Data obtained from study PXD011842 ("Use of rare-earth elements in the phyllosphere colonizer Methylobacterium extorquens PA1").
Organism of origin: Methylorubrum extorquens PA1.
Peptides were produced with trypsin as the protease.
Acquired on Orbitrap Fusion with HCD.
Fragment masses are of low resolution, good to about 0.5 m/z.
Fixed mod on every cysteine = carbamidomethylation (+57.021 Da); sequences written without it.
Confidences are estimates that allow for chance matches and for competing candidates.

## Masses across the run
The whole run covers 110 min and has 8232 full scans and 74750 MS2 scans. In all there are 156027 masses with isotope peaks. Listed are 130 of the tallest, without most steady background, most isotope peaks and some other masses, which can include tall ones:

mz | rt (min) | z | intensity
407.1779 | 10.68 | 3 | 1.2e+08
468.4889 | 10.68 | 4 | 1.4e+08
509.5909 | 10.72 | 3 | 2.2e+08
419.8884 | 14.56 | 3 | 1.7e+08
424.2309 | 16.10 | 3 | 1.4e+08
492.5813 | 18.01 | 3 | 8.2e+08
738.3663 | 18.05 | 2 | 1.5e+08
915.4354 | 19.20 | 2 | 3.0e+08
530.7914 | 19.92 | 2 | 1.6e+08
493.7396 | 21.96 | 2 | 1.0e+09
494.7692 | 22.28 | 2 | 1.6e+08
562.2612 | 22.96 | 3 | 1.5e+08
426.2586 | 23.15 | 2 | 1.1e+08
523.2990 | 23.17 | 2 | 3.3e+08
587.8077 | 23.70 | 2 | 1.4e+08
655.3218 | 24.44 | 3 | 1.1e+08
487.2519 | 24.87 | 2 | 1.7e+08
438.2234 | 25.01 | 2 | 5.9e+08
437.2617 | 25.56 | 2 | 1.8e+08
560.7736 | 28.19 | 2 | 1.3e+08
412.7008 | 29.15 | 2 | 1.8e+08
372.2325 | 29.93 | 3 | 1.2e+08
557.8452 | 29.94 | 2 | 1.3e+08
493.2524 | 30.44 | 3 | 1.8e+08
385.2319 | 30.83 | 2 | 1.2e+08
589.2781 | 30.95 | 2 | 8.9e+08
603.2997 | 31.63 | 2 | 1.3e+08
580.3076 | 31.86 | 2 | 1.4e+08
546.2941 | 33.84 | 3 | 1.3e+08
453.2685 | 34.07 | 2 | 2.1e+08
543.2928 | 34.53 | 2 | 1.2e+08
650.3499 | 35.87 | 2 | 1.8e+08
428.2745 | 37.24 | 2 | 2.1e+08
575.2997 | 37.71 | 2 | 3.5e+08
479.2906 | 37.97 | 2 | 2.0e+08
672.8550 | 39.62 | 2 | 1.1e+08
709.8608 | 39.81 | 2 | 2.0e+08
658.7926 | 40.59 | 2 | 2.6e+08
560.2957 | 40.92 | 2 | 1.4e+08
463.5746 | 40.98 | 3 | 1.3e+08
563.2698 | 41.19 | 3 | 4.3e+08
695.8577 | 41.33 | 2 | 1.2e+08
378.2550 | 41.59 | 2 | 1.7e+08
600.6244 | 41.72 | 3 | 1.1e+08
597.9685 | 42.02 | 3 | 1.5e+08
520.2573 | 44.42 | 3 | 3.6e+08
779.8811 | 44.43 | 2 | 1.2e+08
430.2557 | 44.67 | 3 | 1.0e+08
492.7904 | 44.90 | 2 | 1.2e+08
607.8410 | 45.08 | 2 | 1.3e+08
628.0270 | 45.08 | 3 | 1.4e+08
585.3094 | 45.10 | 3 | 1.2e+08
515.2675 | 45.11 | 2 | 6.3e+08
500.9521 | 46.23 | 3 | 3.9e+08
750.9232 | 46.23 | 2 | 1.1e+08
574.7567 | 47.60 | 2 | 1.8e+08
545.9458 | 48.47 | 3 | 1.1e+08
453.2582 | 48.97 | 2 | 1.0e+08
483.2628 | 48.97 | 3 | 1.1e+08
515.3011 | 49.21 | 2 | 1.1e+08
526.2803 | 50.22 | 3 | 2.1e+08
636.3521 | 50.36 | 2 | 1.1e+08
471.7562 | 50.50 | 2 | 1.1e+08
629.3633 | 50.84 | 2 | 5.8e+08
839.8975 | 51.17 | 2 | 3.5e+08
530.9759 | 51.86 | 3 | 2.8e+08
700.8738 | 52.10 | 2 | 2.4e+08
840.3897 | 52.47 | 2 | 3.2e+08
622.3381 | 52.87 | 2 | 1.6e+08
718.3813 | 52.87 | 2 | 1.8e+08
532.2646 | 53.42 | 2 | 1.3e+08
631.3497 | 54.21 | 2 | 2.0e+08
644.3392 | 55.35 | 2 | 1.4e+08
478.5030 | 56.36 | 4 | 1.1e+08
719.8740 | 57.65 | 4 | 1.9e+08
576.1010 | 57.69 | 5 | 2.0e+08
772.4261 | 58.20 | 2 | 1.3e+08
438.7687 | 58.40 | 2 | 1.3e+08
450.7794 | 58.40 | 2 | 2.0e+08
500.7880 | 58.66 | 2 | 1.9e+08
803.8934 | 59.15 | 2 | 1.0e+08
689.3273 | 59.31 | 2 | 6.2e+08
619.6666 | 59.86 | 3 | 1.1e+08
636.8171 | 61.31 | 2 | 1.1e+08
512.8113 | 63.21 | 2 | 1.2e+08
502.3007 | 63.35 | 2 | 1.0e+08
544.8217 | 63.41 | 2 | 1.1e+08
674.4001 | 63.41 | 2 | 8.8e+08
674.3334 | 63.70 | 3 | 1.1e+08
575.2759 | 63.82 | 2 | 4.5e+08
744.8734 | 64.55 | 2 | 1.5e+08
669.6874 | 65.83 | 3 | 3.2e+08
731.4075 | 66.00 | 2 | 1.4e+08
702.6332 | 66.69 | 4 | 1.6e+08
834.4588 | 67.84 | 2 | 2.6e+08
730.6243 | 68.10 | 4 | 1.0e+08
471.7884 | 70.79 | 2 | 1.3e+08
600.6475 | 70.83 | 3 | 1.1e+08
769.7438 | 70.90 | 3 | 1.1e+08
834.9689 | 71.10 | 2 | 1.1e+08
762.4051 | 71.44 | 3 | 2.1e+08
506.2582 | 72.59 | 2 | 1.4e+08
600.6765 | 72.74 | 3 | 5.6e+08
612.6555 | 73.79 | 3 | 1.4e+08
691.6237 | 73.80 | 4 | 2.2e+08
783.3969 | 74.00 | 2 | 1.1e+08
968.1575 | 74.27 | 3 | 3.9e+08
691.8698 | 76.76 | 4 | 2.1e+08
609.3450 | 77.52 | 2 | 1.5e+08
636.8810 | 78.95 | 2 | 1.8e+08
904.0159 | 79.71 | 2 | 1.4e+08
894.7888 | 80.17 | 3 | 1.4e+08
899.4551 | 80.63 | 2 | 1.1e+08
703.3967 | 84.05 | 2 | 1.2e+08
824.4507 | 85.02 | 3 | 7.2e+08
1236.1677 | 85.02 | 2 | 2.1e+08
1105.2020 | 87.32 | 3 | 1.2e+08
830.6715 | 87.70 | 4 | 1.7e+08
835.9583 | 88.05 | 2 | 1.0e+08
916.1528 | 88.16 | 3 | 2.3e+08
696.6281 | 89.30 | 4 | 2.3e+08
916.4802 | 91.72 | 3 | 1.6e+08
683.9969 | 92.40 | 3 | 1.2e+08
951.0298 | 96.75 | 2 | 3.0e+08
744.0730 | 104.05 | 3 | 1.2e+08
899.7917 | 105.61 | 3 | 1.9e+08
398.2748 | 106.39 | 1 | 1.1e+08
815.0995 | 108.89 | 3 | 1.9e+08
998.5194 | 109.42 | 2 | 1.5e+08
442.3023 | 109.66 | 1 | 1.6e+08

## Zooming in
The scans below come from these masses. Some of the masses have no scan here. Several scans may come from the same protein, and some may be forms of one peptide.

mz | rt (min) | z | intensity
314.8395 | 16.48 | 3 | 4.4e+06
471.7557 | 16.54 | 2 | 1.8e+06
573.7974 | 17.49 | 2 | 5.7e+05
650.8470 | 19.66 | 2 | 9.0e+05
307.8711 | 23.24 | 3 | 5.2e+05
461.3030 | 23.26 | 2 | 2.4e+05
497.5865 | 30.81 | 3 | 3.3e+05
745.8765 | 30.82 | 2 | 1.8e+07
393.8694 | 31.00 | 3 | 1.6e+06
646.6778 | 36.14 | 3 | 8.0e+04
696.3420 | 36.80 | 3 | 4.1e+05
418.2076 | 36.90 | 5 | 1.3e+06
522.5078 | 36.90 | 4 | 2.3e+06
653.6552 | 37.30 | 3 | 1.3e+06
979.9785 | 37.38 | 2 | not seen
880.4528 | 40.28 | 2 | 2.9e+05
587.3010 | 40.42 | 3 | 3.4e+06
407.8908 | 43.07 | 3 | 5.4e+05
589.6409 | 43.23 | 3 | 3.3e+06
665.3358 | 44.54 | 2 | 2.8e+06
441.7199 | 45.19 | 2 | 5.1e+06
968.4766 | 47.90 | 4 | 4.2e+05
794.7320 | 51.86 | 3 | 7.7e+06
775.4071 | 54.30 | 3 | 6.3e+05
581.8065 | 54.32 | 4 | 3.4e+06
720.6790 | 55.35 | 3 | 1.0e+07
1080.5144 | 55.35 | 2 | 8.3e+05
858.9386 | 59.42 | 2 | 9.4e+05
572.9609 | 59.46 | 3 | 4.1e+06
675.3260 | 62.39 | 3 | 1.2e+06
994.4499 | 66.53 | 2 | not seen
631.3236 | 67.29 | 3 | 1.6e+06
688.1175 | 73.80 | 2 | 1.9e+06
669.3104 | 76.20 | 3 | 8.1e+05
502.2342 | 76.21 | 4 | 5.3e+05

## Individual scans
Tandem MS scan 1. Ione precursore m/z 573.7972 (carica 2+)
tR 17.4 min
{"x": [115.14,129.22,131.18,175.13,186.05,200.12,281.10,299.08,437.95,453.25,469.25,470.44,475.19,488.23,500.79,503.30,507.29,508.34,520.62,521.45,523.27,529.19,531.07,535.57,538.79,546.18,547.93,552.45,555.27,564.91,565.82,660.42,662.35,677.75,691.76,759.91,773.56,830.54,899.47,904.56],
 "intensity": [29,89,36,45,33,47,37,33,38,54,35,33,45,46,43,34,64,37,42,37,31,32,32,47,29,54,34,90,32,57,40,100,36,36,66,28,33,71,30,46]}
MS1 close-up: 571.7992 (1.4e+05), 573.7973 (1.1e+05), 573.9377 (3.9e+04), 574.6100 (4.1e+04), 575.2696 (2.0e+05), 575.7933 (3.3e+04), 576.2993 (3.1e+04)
Matched peaks: 175.13 y1 +R, 475.19 y3 +EK[Carbamyl], 546.18 y4 +A, 660.42 y5 +N, 773.56 y6 +L, 830.54 y7 +G, 129.22 b2 +AG, 899.47 y8-H2O, 564.91 precursor-H2O++
What it could be:
1) AGTSGLNAEK[Carbamyl]R (highly likely, 90%)
Source protein: peptide-methionine (R)-S-oxide reductase (Mchl_0833, B7L0M8, Methylorubrum extorquens)

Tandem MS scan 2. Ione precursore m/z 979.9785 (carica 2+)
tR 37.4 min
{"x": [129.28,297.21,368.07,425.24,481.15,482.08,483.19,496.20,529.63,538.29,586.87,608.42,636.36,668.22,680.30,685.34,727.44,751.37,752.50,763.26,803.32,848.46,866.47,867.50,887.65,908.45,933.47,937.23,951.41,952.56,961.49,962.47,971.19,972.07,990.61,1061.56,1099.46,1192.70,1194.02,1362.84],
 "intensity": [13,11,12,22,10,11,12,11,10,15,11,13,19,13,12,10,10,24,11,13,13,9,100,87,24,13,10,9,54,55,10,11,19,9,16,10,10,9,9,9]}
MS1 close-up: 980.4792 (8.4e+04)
Matched peaks: 933.47 y8, 990.61 y9 +G, 1061.56 y10 +A, 1192.70 y11 +M, 803.32 y15++, 887.65 y17++ +PA, 482.08 b5, 668.22 b7 +DA, 951.41 y18++ or b10-H2O, 971.19 precursor-H2O++
What it could be:
1) GKPAQDAVMAGSQEEAELK (almost certain, 99%)
Source protein: DUF2628 domain-containing protein (KEC54_14415, A0AAX3WC70, Methylorubrum extorquens)

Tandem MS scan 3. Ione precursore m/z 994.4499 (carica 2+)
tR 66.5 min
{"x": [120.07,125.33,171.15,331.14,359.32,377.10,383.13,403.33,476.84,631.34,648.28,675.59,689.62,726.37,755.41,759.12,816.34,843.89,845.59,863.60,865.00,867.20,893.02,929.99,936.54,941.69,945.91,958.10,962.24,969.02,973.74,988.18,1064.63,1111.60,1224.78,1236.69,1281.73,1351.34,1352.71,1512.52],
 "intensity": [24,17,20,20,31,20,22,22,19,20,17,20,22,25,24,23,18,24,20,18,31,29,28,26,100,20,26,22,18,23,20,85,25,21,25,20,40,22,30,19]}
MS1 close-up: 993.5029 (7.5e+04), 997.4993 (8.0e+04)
Matched peaks: 726.37 y6, 936.54 y8 +PL, 1064.63 y10 +GA, 1224.78 y11 +C, 1281.73 y12 +G, 1352.71 y13 +A, 359.32 b4-H2O, 120.07 imm. F
What it could be:
1) AGTFVCAGCGAPLFESDTK (almost certain, 99%)
Source protein: peptide-methionine (R)-S-oxide reductase (Mchl_0833, B7L0M8, Methylorubrum extorquens)

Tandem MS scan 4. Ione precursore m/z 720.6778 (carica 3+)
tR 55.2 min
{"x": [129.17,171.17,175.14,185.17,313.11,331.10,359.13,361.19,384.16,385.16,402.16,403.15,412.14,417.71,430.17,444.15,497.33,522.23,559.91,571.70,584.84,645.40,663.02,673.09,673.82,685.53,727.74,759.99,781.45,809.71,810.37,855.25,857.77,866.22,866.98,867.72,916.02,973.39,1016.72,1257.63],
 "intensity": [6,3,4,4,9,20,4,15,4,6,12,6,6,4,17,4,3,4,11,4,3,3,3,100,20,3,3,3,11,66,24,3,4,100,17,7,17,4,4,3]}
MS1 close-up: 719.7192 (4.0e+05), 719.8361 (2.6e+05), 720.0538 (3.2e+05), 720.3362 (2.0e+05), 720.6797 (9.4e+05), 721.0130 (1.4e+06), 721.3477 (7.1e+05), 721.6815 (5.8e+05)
Matched peaks: 175.14 y1 +R, 361.19 y2 +W, 559.91 y8++, 673.09 y10++ +PE, 809.71 y13++ +GTD, 866.22 y14++ +I, 1016.72 y17++ +SDV, 129.17 b2 +AG, 331.10 b4 +SD, 430.17 b5 +V, 313.11 b4-H2O, 412.14 b5-H2O, 402.16 a5
What it could be:
1) AGSDVIGTDPEIRTEEEWR (almost certain, 99%)
Source protein: peptide-methionine (R)-S-oxide reductase (Mchl_0833, B7L0M8, Methylorubrum extorquens)

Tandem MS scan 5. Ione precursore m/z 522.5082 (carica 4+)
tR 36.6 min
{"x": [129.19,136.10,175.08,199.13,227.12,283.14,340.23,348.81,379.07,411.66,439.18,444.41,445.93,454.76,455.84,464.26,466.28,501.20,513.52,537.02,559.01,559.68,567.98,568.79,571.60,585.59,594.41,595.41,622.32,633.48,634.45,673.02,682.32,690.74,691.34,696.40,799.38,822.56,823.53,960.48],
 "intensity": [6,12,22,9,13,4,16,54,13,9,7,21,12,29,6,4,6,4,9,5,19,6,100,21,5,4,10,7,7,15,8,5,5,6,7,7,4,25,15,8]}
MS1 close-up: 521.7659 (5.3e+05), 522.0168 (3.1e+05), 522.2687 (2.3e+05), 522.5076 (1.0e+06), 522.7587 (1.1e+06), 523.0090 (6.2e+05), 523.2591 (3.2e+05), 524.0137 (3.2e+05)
Matched peaks: 175.08 y1 +R, 348.81 y5++, 454.76 y7++ +PD, 567.98 y9++ +PE, 379.07 y9+++, 633.48 y10++ +M, 690.74 y11++ +D, 466.28 b5, 594.41 b7 +GA, 822.56 b9 +LD, 411.66 b9++, 823.53 b9 isotope
What it could be:
1) SLHGAGALDMPEPDHRLDR (almost certain, 99%)
Source protein: DUF485 domain-containing protein (KEC54_14485, A0A2N9ARI5, Methylorubrum extorquens)

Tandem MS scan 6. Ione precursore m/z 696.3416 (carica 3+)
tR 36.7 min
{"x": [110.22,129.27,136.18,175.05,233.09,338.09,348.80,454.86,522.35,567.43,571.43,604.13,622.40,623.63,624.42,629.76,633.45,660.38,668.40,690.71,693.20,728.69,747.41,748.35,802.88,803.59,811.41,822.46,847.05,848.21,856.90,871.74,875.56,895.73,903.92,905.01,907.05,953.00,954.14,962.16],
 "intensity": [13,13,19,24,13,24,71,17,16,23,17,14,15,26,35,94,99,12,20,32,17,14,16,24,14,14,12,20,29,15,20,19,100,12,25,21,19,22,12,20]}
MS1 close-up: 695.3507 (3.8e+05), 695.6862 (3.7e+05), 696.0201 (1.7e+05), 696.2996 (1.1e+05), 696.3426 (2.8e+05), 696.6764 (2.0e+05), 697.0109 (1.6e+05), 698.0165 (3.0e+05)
Same neutral mass as scan 5, at another charge and at about the same time. The peaks in common include scan 5's b9, y1, y5++ and y10++.
Matched peaks: 175.05 y1 +R, 348.80 y5++, 633.45 y10++, 747.41 y12++ +LD, 522.35 y13+++ +A, 847.05 y15++ +AG, 875.56 y16++ +G, 338.09 b3 +SLH, 822.46 b9, 624.42 y10-H2O++, 629.76 y17+++ or b13-H2O++, 811.41 y6 or y14++, 110.22 imm. H
What it could be:
1) SLHGAGALDMPEPDHRLDR (almost certain, 99%)
Source protein: DUF485 domain-containing protein (KEC54_14485, A0A2N9ARI5, Methylorubrum extorquens)

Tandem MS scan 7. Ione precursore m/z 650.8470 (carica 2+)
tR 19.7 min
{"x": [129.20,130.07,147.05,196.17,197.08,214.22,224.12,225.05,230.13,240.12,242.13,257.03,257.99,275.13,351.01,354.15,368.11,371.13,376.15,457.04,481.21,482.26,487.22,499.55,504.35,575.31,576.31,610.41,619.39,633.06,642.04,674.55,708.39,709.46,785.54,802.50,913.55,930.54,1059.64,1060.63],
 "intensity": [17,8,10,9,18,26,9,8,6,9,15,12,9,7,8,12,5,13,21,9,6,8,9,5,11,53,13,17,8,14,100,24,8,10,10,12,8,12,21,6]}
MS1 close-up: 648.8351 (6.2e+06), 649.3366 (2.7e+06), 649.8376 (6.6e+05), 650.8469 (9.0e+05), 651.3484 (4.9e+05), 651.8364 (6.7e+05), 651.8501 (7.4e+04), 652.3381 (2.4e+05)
Matched peaks: 147.05 y1 +K, 275.13 y2 +Q, 376.15 y3 +T, 504.35 y4 +Q, 575.31 y5 +A, 674.55 y6 +V, 802.50 y7 +Q, 930.54 y8 +Q, 1059.64 y9 +E, 242.13 b2 +QL, 371.13 b3 +E, 129.20 y1-H2O, 257.03 y2-H2O, 487.22 y4-NH3, 913.55 y8-NH3, 224.12 b2-H2O, 354.15 b3-NH3, 481.21 b4-H2O, 482.26 b4-NH3, 610.41 b5-NH3, 708.39 b6-H2O, 709.46 b6-NH3, 214.22 a2, 642.04 precursor-H2O++, 576.31 y5 isotope, 1060.63 y9 isotope
What it could be:
1) QLEQQVAQTQK (almost certain, 99%)
Source protein: histidine kinase (cckA, A0A2N9ARD8, Methylorubrum extorquens)

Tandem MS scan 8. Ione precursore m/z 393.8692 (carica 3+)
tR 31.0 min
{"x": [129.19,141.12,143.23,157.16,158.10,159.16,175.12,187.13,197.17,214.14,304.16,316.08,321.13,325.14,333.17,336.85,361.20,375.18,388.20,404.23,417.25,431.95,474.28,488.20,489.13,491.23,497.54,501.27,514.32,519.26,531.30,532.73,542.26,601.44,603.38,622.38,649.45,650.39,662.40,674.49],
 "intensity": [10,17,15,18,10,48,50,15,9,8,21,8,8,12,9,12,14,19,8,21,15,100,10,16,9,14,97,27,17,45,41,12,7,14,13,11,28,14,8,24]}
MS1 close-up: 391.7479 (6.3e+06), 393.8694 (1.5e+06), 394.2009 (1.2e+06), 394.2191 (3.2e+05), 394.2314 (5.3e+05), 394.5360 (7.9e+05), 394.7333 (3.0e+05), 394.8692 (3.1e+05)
Matched peaks: 175.12 y1 +R, 649.45 y5, 325.14 y5++, 431.95 y7++ +GR, 497.54 y8++ +M, 187.13 b2 +DA, 375.18 b4 +MG, 531.30 b5 +R, 157.16 y1-H2O, 159.16 a2, 388.20 precursor-H2O+++, 650.39 y5 isotope
What it could be:
1) DAMGRPTYLR (almost certain, 99%)
Source protein: Uncharacterized protein (BK022_17210, A0A1S1NYC3, Methylorubrum extorquens)

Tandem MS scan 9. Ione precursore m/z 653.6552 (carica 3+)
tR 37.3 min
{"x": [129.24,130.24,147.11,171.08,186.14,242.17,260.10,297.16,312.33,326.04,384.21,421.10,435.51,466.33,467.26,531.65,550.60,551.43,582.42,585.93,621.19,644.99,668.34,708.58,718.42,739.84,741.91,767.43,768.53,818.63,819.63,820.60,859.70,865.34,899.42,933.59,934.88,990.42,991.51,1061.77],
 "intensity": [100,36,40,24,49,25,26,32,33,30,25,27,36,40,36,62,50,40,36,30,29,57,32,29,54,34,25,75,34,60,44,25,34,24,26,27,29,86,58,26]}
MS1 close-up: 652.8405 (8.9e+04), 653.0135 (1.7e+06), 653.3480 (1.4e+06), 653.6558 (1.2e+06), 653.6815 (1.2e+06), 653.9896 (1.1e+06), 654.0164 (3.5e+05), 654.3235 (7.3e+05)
Same neutral mass as scan 2, at another charge and at about the same time. The peaks in common include that scan's b7, y8 and y9.
Matched peaks: 147.11 y1 +K, 260.10 y2 +L, 718.42 y6, 933.59 y8 +SQ, 990.42 y9 +G, 531.65 y10++ +A, 739.84 y14++, 186.14 b2 +GK, 668.34 b7, 767.43 b8 +V, 384.21 b8++, 621.19 b13++, 768.53 b8 isotope, 991.51 y9 isotope
What it could be:
1) GKPAQDAVMAGSQEEAELK (almost certain, 99%)
Source protein: DUF2628 domain-containing protein (KEC54_14415, A0AAX3WC70, Methylorubrum extorquens)

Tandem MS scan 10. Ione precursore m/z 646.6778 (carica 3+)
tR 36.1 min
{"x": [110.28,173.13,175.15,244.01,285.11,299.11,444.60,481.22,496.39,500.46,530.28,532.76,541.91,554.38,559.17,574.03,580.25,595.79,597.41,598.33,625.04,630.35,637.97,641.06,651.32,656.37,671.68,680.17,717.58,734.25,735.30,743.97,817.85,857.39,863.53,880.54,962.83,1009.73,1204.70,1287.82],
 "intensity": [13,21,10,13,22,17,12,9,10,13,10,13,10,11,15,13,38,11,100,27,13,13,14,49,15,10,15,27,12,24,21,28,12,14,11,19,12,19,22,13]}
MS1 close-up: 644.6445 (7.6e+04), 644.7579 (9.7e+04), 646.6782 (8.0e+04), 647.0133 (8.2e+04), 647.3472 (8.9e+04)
Matched peaks: 175.15 y1 +R, 500.46 y4 +PVE, 597.41 y5 +P, 734.25 y6 +H, 863.53 y7 +E, 595.79 y10++ +LTI, 1287.82 y11 +P, 680.17 y12++ +A, 743.97 y13++ +Q, 496.39 y13+++, 651.32 b6, 1204.70 b11, 671.68 b12++ +H, 817.85 b15++ +PPV, 173.13 a2, 580.25 b5 or y15+++, 641.06 precursor-H2O+++, 110.28 imm. H, 598.33 y5 isotope
What it could be:
1) SLNHQAPLTIEHPPVER (almost certain, 99%)
Source protein: Uncharacterized protein (BK022_17210, A0A1S1NYC3, Methylorubrum extorquens)

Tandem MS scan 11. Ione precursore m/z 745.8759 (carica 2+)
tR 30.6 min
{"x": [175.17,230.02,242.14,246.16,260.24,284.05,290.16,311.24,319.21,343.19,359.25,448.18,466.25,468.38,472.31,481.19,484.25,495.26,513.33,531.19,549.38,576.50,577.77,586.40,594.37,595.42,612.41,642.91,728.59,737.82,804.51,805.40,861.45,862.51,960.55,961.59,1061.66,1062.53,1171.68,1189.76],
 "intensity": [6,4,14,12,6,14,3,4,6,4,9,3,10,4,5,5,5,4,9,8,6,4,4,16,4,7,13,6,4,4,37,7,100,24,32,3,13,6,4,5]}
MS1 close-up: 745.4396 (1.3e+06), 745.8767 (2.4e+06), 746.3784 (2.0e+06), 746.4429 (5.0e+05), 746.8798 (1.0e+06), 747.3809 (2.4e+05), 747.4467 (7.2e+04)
Matched peaks: 175.17 y1 +R, 246.16 y2 +A, 448.18 y4 +SD, 549.38 y5 +T, 804.51 y8 +PSA, 861.45 y9 +G, 960.55 y10 +V, 1061.66 y11 +T, 1189.76 y12 +Q, 595.42 y12++, 343.19 y3-H2O, 1171.68 y12-H2O, 586.40 y12-H2O++, 284.05 b3-H2O, 513.33 b5-H2O, 612.41 b6-H2O, 805.40 y8 isotope, 862.51 y9 isotope, 961.59 y10 isotope, 1062.53 y11 isotope
What it could be:
1) STIQTVGPSATSDAR (almost certain, 99%)
Source protein: DUF485 domain-containing protein (KEC54_14485, A0A2N9ARI5, Methylorubrum extorquens)

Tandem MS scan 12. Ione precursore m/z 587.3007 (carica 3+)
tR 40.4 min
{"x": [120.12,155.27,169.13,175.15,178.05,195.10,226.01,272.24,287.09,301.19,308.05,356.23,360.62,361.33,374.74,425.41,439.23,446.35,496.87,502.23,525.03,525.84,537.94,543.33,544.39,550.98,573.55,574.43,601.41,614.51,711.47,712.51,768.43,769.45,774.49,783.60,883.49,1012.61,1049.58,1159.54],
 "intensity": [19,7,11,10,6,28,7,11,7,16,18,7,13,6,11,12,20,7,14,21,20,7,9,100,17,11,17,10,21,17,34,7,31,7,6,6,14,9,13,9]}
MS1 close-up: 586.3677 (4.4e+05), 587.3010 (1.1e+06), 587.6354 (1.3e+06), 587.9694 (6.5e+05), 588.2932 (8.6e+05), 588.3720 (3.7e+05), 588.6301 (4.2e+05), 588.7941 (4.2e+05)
Matched peaks: 175.15 y1 +R, 446.35 y4 +TGL, 543.33 y5 +P, 272.24 y5++, 614.51 y6 +A, 711.47 y7 +P, 356.23 y7++, 768.43 y8 +G, 883.49 y9 +D, 1012.61 y10 +E, 1159.54 y11 +F, 783.60 y15++, 195.10 b2 +GH, 502.23 b5 +LGH, 601.41 b6 +V, 301.19 b6++, 374.74 b7++ +F, 496.87 b9++ +ED, 1049.58 b10 +G, 774.49 y15-H2O++, 178.05 b2-NH3, 308.05 b3 or y6++, 439.23 b8++ or b13+++, 120.12 imm. F, 544.39 y5 isotope, 712.51 y7 isotope, 769.45 y8 isotope
What it could be:
1) GHLGHVFEDGPAPTGLR (almost certain, 99%)
Source protein: peptide-methionine (R)-S-oxide reductase (Mchl_0833, B7L0M8, Methylorubrum extorquens)

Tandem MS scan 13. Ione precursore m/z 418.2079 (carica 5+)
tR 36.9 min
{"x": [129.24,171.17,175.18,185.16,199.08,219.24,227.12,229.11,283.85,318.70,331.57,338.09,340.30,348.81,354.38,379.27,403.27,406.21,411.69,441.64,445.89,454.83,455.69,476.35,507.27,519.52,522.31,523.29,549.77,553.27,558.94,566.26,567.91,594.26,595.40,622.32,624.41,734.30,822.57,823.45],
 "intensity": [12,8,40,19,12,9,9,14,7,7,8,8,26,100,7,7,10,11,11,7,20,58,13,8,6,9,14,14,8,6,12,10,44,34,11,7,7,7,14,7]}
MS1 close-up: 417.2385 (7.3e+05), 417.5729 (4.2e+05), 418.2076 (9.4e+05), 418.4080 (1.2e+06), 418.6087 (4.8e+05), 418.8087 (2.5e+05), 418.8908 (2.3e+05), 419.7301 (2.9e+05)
The same neutral mass as scan 6, at another charge and at about the same time. Shared peaks include that scan's b3, b9, y1, y5++ and y13+++.
Matched peaks: 175.18 y1 +R, 403.27 y3 +LD, 348.81 y5++ +HR, 406.21 y6++ +D, 454.83 y7++ +P, 519.52 y8++ +E, 567.91 y9++ +P, 522.31 y13+++, 338.09 b3 +SLH, 594.26 b7, 354.38 b8++ +L, 822.57 b9 +D, 411.69 b9++, 566.26 a7, 595.40 b7 isotope, 823.45 b9 isotope
What it could be:
1) SLHGAGALDMPEPDHRLDR (almost certain, 99%)
Source protein: DUF485 domain-containing protein (KEC54_14485, A0A2N9ARI5, Methylorubrum extorquens)

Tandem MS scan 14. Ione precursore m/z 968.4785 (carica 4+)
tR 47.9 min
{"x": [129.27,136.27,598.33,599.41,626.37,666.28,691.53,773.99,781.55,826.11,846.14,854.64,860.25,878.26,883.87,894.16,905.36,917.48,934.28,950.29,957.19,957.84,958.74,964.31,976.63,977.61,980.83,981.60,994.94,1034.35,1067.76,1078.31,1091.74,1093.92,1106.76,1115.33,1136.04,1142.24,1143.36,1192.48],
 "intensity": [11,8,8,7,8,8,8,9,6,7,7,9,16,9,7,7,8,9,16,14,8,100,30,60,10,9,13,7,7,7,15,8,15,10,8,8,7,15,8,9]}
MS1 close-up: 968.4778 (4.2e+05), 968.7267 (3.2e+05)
Matched peaks: none made
What it could be: no peptide assigned

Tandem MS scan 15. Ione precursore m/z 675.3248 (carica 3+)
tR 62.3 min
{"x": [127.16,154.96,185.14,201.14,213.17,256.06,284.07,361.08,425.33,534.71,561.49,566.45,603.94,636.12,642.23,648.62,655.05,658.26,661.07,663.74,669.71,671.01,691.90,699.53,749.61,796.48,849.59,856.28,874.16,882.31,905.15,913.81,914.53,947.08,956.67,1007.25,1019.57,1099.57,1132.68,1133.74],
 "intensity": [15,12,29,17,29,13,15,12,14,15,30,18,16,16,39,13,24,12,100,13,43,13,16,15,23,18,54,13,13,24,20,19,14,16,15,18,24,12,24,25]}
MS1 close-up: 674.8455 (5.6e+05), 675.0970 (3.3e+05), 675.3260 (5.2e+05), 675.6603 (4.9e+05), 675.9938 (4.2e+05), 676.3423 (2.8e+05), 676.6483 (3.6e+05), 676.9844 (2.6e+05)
Matched peaks: 361.08 y2 +WR, 561.49 y4 +TV, 856.28 y7 +ASH, 1019.57 y8 +Y, 1132.68 y9 +L, 691.90 y11++ +HI, 749.61 y12++ +D, 849.59 y14++ +AE, 913.81 y15++ +E, 663.74 b12++, 905.15 y15-H2O++, 655.05 b12-H2O++, 642.23 b6 or y16+++, 669.71 precursor-H2O+++
What it could be:
1) [Carbamyl]-GPEAEDHILYASHTVWR (more likely than not, 65%)
2) other (less likely, 35%)
Source protein: Antibiotic biosynthesis monooxygenase (BK022_06190, A0A1S1P6U2, Methylorubrum extorquens), if the peptide is right

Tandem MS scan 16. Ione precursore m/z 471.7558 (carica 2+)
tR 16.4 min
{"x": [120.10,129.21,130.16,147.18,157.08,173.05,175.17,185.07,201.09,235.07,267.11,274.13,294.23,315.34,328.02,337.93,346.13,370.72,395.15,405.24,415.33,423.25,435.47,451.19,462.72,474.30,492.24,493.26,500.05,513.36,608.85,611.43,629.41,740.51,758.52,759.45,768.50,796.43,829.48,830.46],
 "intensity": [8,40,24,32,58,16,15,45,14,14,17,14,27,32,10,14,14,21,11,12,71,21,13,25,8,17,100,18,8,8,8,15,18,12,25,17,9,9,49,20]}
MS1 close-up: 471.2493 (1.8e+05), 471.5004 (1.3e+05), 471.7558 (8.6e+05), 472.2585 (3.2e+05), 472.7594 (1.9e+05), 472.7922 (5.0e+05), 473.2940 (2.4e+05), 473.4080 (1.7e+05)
Matched peaks: 147.18 y1 +K, 294.23 y2 +F, 395.15 y3 +T, 492.24 y4 +P, 629.41 y5 +H, 315.34 y5++, 758.52 y6 +E, 829.48 y7 +A, 415.33 y7++, 185.07 b2 +IA, 451.19 b4 +EH, 796.43 b7 +PTF, 129.21 y1-H2O, 474.30 y4-H2O, 611.43 y5-H2O, 740.51 y6-H2O, 157.08 a2, 462.72 precursor-H2O++, 120.10 imm. F, 493.26 y4 isotope, 830.46 y7 isotope
What it could be:
1) IAEHPTFK (almost certain, 99%)
Source protein: DUF485 domain-containing protein (KEC54_14485, A0A2N9ARI5, Methylorubrum extorquens)

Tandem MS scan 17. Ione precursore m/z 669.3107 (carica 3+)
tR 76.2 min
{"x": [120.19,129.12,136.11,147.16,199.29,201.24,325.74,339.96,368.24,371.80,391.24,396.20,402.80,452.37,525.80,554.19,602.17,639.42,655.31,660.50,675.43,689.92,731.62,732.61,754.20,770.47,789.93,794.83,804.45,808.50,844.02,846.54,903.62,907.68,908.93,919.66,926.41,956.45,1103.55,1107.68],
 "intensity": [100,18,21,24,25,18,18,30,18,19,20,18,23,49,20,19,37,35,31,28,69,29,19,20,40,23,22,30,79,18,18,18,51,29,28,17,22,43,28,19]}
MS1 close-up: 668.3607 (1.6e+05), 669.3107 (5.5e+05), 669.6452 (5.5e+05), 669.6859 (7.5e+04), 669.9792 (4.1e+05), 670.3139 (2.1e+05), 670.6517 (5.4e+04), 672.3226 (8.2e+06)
Matched peaks: 147.16 y1 +K, 391.24 y3 +ML, 675.43 y5 +FH, 804.45 y6 +E, 402.80 y6++, 903.62 y7 +V, 452.37 y7++, 525.80 y8++ +F, 1107.68 y9 +G, 554.19 y9++, 639.42 b6, 770.47 b7 +M, 956.45 b9 +EG, 1103.55 b10 +F, 808.50 b14++, 129.12 y1-H2O, 602.17 b11++ or y15+++, 120.19 imm. F
What it could be:
1) DSHLGEMEGFVEFHMLK (almost certain, 99%)
Source protein: Antibiotic biosynthesis monooxygenase (BK022_06190, A0A1S1P6U2, Methylorubrum extorquens)

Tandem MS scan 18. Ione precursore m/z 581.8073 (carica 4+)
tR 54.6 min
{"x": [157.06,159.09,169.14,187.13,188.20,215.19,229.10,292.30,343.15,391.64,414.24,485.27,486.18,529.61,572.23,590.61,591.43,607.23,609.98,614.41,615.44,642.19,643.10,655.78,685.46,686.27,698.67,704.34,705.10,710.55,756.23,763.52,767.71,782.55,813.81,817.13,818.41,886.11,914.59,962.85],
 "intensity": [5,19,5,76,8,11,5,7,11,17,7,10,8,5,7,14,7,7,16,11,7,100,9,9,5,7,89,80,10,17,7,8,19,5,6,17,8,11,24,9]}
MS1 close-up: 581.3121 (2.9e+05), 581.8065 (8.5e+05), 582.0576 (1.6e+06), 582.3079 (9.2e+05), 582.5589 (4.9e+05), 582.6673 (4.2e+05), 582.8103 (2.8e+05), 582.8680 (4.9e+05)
Matched peaks: 343.15 y3 +PAR, 414.24 y4 +A, 485.27 y5 +A, 614.41 y6 +E, 685.46 y7 +A, 782.55 y8 +P, 391.64 y8++, 710.55 y13++, 767.71 y14++ +N, 817.13 y15++ +V, 590.61 y16+++ +H, 609.98 y17+++ +G, 962.85 y18++ +P, 642.19 y18+++, 704.34 y19+++ +W, 215.19 b2 +TL, 157.06 y1-H2O, 229.10 y2-NH3, 187.13 a2, 159.09 imm. W
What it could be:
1) TLWPGHVNPRPTWPAEAAPAR (almost certain, 99%)
Source protein: Uncharacterized protein (BK022_17210, A0A1S1NYC3, Methylorubrum extorquens)

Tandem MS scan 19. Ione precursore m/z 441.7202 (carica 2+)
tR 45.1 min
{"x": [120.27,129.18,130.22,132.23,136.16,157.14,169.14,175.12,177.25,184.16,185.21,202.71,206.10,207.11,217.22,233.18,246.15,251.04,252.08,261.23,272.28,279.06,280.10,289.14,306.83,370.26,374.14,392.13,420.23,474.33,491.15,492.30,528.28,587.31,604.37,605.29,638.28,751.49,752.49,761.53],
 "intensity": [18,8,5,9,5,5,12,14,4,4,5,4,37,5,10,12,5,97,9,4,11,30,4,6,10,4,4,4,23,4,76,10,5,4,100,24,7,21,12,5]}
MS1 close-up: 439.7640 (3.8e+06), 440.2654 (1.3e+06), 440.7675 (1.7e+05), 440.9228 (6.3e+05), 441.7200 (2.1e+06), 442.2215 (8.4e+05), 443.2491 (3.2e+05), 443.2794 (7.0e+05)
Matched peaks: 175.12 y1 +R, 289.14 y2 +N, 420.23 y3 +M, 491.15 y4 +A, 246.15 y4++, 604.37 y5 +I, 751.49 y6 +F, 279.06 b2 +MF, 392.13 b3 +I, 157.14 y1-H2O, 587.31 y5-NH3, 261.23 b2-H2O, 374.14 b3-H2O, 251.04 a2, 120.27 imm. F, 492.30 y4 isotope, 605.29 y5 isotope, 752.49 y6 isotope
What it could be:
1) MFIAMNR (almost certain, 99%)
Source protein: Antibiotic biosynthesis monooxygenase (BK022_06190, A0A1S1P6U2, Methylorubrum extorquens)

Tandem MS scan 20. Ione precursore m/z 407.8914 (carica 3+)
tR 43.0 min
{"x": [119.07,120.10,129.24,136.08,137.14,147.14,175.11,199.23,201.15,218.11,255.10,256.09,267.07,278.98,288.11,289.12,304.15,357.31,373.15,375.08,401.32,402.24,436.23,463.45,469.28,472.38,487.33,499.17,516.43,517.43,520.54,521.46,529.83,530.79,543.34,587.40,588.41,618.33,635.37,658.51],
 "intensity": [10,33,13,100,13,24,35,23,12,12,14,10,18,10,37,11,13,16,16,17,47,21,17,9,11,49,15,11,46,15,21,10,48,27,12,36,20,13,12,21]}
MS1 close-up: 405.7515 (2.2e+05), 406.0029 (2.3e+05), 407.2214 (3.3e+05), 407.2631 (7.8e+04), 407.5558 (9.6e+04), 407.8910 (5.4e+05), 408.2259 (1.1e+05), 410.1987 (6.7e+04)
Matched peaks: 175.11 y1 +R, 288.11 y2 +I, 401.32 y3 +L, 201.15 y3++, 516.43 y4 +D, 587.40 y5 +A, 472.38 y8++ +RLS, 529.83 y9++ +D, 218.11 b3++ +YDR, 635.37 b5 +LS, 136.08 imm. Y, 517.43 y4 isotope
What it could be:
1) YDRLSADLIR (almost certain, 99%)
Source protein: DUF485 domain-containing protein (KEC54_14485, A0A2N9ARI5, Methylorubrum extorquens)

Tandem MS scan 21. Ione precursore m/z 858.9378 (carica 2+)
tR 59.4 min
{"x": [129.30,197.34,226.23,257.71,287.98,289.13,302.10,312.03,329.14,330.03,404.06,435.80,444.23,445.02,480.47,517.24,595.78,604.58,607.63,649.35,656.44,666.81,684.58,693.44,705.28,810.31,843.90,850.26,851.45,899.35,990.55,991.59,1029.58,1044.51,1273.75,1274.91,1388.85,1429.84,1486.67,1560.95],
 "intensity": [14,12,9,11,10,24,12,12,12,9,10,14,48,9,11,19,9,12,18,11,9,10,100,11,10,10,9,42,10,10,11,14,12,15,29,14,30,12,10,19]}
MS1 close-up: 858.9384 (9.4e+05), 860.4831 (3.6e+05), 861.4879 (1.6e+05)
Matched peaks: 289.13 y3 +GGR, 990.55 y10, 1273.75 y13 +AVI, 1388.85 y14 +D, 1560.95 y16 +GD, 329.14 b3 +RGD, 444.23 b4 +D, 1044.51 b10, 656.44 y7-NH3, 1486.67 y15-NH3, 197.34 b2-NH3, 312.03 b3-NH3, 129.30 a1, 850.26 precursor-H2O++, 1274.91 y13 isotope
What it could be:
1) RGDDAVIGLFPASEGGR (highly likely, 90%)
Source protein: DUF2628 domain-containing protein (KEC54_14415, A0AAX3WC70, Methylorubrum extorquens)

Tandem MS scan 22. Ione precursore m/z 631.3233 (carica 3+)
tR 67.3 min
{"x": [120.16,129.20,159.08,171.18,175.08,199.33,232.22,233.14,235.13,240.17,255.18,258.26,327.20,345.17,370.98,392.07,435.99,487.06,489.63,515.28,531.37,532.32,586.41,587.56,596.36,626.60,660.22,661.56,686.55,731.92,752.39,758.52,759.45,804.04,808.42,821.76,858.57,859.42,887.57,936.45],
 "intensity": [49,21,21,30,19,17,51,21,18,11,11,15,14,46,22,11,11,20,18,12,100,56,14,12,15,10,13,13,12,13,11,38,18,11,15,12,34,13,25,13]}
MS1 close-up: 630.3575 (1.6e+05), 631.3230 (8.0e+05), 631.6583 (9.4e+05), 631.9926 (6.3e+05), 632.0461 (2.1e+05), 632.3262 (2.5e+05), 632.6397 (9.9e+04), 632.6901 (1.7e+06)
Matched peaks: 175.08 y1 +R, 232.22 y2 +G, 345.17 y3 +L, 531.37 y4 +W, 758.52 y6 +QV, 887.57 y7 +E, 199.33 b2 +VV, 858.57 b8, 596.36 b6-H2O, 171.18 a2, 586.41 a6, 327.20 b3 or y3-H2O, 120.16 imm. F, 159.08 imm. W, 759.45 y6 isotope
What it could be:
1) VVKESAEDFEQVWLGR (almost certain, 99%)
Source protein: Antibiotic biosynthesis monooxygenase (BK022_06190, A0A1S1P6U2, Methylorubrum extorquens)

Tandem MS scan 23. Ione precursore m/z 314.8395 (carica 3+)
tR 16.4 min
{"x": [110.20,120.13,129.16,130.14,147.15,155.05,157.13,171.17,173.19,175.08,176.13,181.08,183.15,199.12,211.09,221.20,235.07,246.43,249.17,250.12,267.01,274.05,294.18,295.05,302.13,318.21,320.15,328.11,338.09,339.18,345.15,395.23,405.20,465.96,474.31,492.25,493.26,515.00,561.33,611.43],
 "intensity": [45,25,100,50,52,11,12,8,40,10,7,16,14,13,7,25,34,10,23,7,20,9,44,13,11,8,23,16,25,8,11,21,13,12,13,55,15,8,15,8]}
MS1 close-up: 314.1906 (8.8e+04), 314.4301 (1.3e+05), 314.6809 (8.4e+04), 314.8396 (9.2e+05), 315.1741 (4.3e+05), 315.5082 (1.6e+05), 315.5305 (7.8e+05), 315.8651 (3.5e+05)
Same neutral mass as scan 16, in a different charge state and at about the same time. Recurring here: scan 16's y1, y2, y3 and y4.
Matched peaks: 147.15 y1 +K, 294.18 y2 +F, 395.23 y3 +T, 492.25 y4 +P, 129.16 y1-H2O, 611.43 y5-H2O, 157.13 a2, 110.20 imm. H, 120.13 imm. F, 493.26 y4 isotope
What it could be:
1) IAEHPTFK (almost certain, 98%)
Source protein: DUF485 domain-containing protein (KEC54_14485, A0A2N9ARI5, Methylorubrum extorquens)

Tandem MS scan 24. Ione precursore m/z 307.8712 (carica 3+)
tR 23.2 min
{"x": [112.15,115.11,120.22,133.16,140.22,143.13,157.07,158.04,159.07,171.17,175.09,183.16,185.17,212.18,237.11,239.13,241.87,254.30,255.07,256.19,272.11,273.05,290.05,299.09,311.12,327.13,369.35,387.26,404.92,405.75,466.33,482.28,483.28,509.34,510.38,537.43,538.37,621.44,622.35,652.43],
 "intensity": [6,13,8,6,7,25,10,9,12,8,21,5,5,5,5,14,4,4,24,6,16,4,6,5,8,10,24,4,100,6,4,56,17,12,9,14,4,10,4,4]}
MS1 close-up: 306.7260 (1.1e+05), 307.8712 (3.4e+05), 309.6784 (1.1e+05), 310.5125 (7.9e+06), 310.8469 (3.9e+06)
Matched peaks: 175.09 y1 +R, 272.11 y2 +P, 482.28 y4 +PI, 241.87 y4++, 369.35 y6++ +VR, 404.92 y7++ +A, 185.17 b2 +IA, 537.43 b5 +VRP, 255.07 y2-NH3, 157.07 a2 or y1-H2O, 483.28 y4 isotope, 538.37 b5 isotope
What it could be:
1) IAVRPIPR (almost certain, 99%)
Source protein: histidine kinase (cckA, A0A2N9ARD8, Methylorubrum extorquens)

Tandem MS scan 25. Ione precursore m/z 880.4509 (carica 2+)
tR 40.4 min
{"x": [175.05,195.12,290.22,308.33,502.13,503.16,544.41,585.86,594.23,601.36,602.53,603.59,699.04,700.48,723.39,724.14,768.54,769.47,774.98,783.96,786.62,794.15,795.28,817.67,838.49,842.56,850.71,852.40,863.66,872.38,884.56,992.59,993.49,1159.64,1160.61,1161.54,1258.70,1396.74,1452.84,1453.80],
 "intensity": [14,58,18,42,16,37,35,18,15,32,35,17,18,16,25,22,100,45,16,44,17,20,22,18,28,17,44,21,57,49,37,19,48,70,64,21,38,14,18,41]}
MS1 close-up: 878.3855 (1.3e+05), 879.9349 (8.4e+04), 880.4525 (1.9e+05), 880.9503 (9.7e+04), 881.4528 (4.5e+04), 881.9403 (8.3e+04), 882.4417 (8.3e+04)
Same neutral mass as scan 12, in a different charge state and at about the same time. The peaks in common include that scan's b2, b5, b6, y1, y8 and y11.
Matched peaks: 175.05 y1 +R, 768.54 y8, 1159.64 y11 +FED, 1258.70 y12 +V, 1452.84 y14 +GH, 852.40 y16++ +HL, 195.12 b2 +GH, 308.33 b3 +L, 502.13 b5 +GH, 601.36 b6 +V, 992.59 b9 +FED, 290.22 b3-H2O, 872.38 precursor-NH3++, 769.47 y8 isotope, 1160.61 y11 isotope
What it could be:
1) GHLGHVFEDGPAPTGLR (highly likely, 90%)
Source protein: peptide-methionine (R)-S-oxide reductase (Mchl_0833, B7L0M8, Methylorubrum extorquens)

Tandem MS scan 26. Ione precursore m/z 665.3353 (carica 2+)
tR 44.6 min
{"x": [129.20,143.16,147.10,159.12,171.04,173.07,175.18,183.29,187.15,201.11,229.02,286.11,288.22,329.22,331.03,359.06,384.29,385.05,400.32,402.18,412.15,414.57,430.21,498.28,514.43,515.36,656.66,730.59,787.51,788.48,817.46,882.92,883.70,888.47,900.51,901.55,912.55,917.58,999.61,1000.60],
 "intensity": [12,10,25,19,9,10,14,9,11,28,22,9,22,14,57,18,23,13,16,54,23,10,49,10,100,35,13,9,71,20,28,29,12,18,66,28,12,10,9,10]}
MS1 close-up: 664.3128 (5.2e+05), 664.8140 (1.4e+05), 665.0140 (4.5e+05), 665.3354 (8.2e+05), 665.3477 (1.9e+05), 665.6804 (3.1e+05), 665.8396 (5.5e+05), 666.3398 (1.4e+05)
Relative to scan 4, the neutral mass is about 830.36 Da lighter. The peaks in common include scan 4's b2, b4, b5 and y1.
Matched peaks: 175.18 y1 +R, 288.22 y2 +I, 514.43 y4 +PE, 787.51 y7 +GTD, 900.51 y8 +I, 999.61 y9 +V, 129.20 b2 +AG, 331.03 b4 +SD, 430.21 b5 +V, 400.32 y3-NH3, 412.15 b5-H2O, 402.18 a5, 656.66 precursor-H2O++, 515.36 y4 isotope, 788.48 y7 isotope, 901.55 y8 isotope
What it could be:
1) AGSDVIGTDPEIR (almost certain, 99%)
Source protein: peptide-methionine (R)-S-oxide reductase (Mchl_0833, B7L0M8, Methylorubrum extorquens)

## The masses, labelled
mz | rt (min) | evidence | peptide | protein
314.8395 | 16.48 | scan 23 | IAEHPTFK | DUF485 domain-containing protein (A0A2N9ARI5)
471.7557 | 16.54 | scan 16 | IAEHPTFK | DUF485 domain-containing protein (A0A2N9ARI5)
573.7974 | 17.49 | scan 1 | AGTSGLNAEK[Carbamyl]R | peptide-methionine (R)-S-oxide reductase (B7L0M8)
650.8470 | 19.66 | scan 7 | QLEQQVAQTQK | cckA
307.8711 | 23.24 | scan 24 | IAVRPIPR | cckA
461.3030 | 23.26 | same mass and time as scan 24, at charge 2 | IAVRPIPR | cckA
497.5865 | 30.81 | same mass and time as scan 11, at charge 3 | STIQTVGPSATSDAR | DUF485 domain-containing protein (A0A2N9ARI5)
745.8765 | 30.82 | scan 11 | STIQTVGPSATSDAR | DUF485 domain-containing protein (A0A2N9ARI5)
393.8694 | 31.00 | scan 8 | DAMGRPTYLR | Uncharacterized protein (A0A1S1NYC3)
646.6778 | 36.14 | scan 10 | SLNHQAPLTIEHPPVER | Uncharacterized protein (A0A1S1NYC3)
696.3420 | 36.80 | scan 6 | SLHGAGALDMPEPDHRLDR | DUF485 domain-containing protein (A0A2N9ARI5)
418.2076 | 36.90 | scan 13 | SLHGAGALDMPEPDHRLDR | DUF485 domain-containing protein (A0A2N9ARI5)
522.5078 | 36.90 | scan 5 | SLHGAGALDMPEPDHRLDR | DUF485 domain-containing protein (A0A2N9ARI5)
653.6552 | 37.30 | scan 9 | GKPAQDAVMAGSQEEAELK | DUF2628 domain-containing protein (A0AAX3WC70)
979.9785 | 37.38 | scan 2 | GKPAQDAVMAGSQEEAELK | DUF2628 domain-containing protein (A0AAX3WC70)
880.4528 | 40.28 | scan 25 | GHLGHVFEDGPAPTGLR | peptide-methionine (R)-S-oxide reductase (B7L0M8)
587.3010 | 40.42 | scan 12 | GHLGHVFEDGPAPTGLR | peptide-methionine (R)-S-oxide reductase (B7L0M8)
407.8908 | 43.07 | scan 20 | YDRLSADLIR | DUF485 domain-containing protein (A0A2N9ARI5)
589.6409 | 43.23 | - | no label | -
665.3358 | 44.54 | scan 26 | AGSDVIGTDPEIR | peptide-methionine (R)-S-oxide reductase (B7L0M8)
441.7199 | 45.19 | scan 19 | MFIAMNR | Antibiotic biosynthesis monooxygenase (A0A1S1P6U2)
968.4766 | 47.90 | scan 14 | no label | -
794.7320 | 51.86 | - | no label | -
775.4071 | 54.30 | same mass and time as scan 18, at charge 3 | TLWPGHVNPRPTWPAEAAPAR | Uncharacterized protein (A0A1S1NYC3)
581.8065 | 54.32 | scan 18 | TLWPGHVNPRPTWPAEAAPAR | Uncharacterized protein (A0A1S1NYC3)
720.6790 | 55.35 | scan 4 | AGSDVIGTDPEIRTEEEWR | peptide-methionine (R)-S-oxide reductase (B7L0M8)
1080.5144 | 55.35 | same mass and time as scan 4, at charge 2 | AGSDVIGTDPEIRTEEEWR | peptide-methionine (R)-S-oxide reductase (B7L0M8)
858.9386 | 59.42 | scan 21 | RGDDAVIGLFPASEGGR | DUF2628 domain-containing protein (A0AAX3WC70)
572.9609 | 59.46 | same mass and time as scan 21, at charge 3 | RGDDAVIGLFPASEGGR | DUF2628 domain-containing protein (A0AAX3WC70)
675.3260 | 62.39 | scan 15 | [Carbamyl]-GPEAEDHILYASHTVWR (uncertain) | Antibiotic biosynthesis monooxygenase (A0A1S1P6U2), if the peptide is right
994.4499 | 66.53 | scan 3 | AGTFVCAGCGAPLFESDTK | peptide-methionine (R)-S-oxide reductase (B7L0M8)
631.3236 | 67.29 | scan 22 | VVKESAEDFEQVWLGR | Antibiotic biosynthesis monooxygenase (A0A1S1P6U2)
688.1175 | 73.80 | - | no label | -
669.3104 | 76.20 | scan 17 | DSHLGEMEGFVEFHMLK | Antibiotic biosynthesis monooxygenase (A0A1S1P6U2)
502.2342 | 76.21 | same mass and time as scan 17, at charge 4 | DSHLGEMEGFVEFHMLK | Antibiotic biosynthesis monooxygenase (A0A1S1P6U2)

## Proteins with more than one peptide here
- Scans 1, 3, 4, 12, 25 and 26: 5 peptides of peptide-methionine (R)-S-oxide reductase (Mchl_0833, B7L0M8, Methylorubrum extorquens). These scans cover residues 2-20, 39-68 and 108-124 of its 138 residues.
- Scans 2, 9 and 21: 2 peptides of DUF2628 domain-containing protein (KEC54_14415, A0AAX3WC70, Methylorubrum extorquens). These scans cover residues 102-120 and 151-167 of its 167 residues.
- Scans 5, 6, 11, 13, 16, 20 and 23: 4 peptides of DUF485 domain-containing protein (KEC54_14485, A0A2N9ARI5, Methylorubrum extorquens). These scans cover residues 2-43 and 115-124 of its 128 residues.
- Scans 7 and 24: 2 peptides of histidine kinase (cckA, A0A2N9ARD8, Methylorubrum extorquens). These scans cover residues 65-72 and 361-371 of its 788 residues.
- Scans 8, 10 and 18: 3 peptides of Uncharacterized protein (BK022_17210, A0A1S1NYC3, Methylorubrum extorquens). These scans cover residues 47-63, 90-99 and 111-131 of its 139 residues.
- Scans 17, 19 and 22: 3 peptides of Antibiotic biosynthesis monooxygenase (BK022_06190, A0A1S1P6U2, Methylorubrum extorquens). These scans cover residues 1-7 and 10-42 of its 111 residues. Scan 15 may belong here too.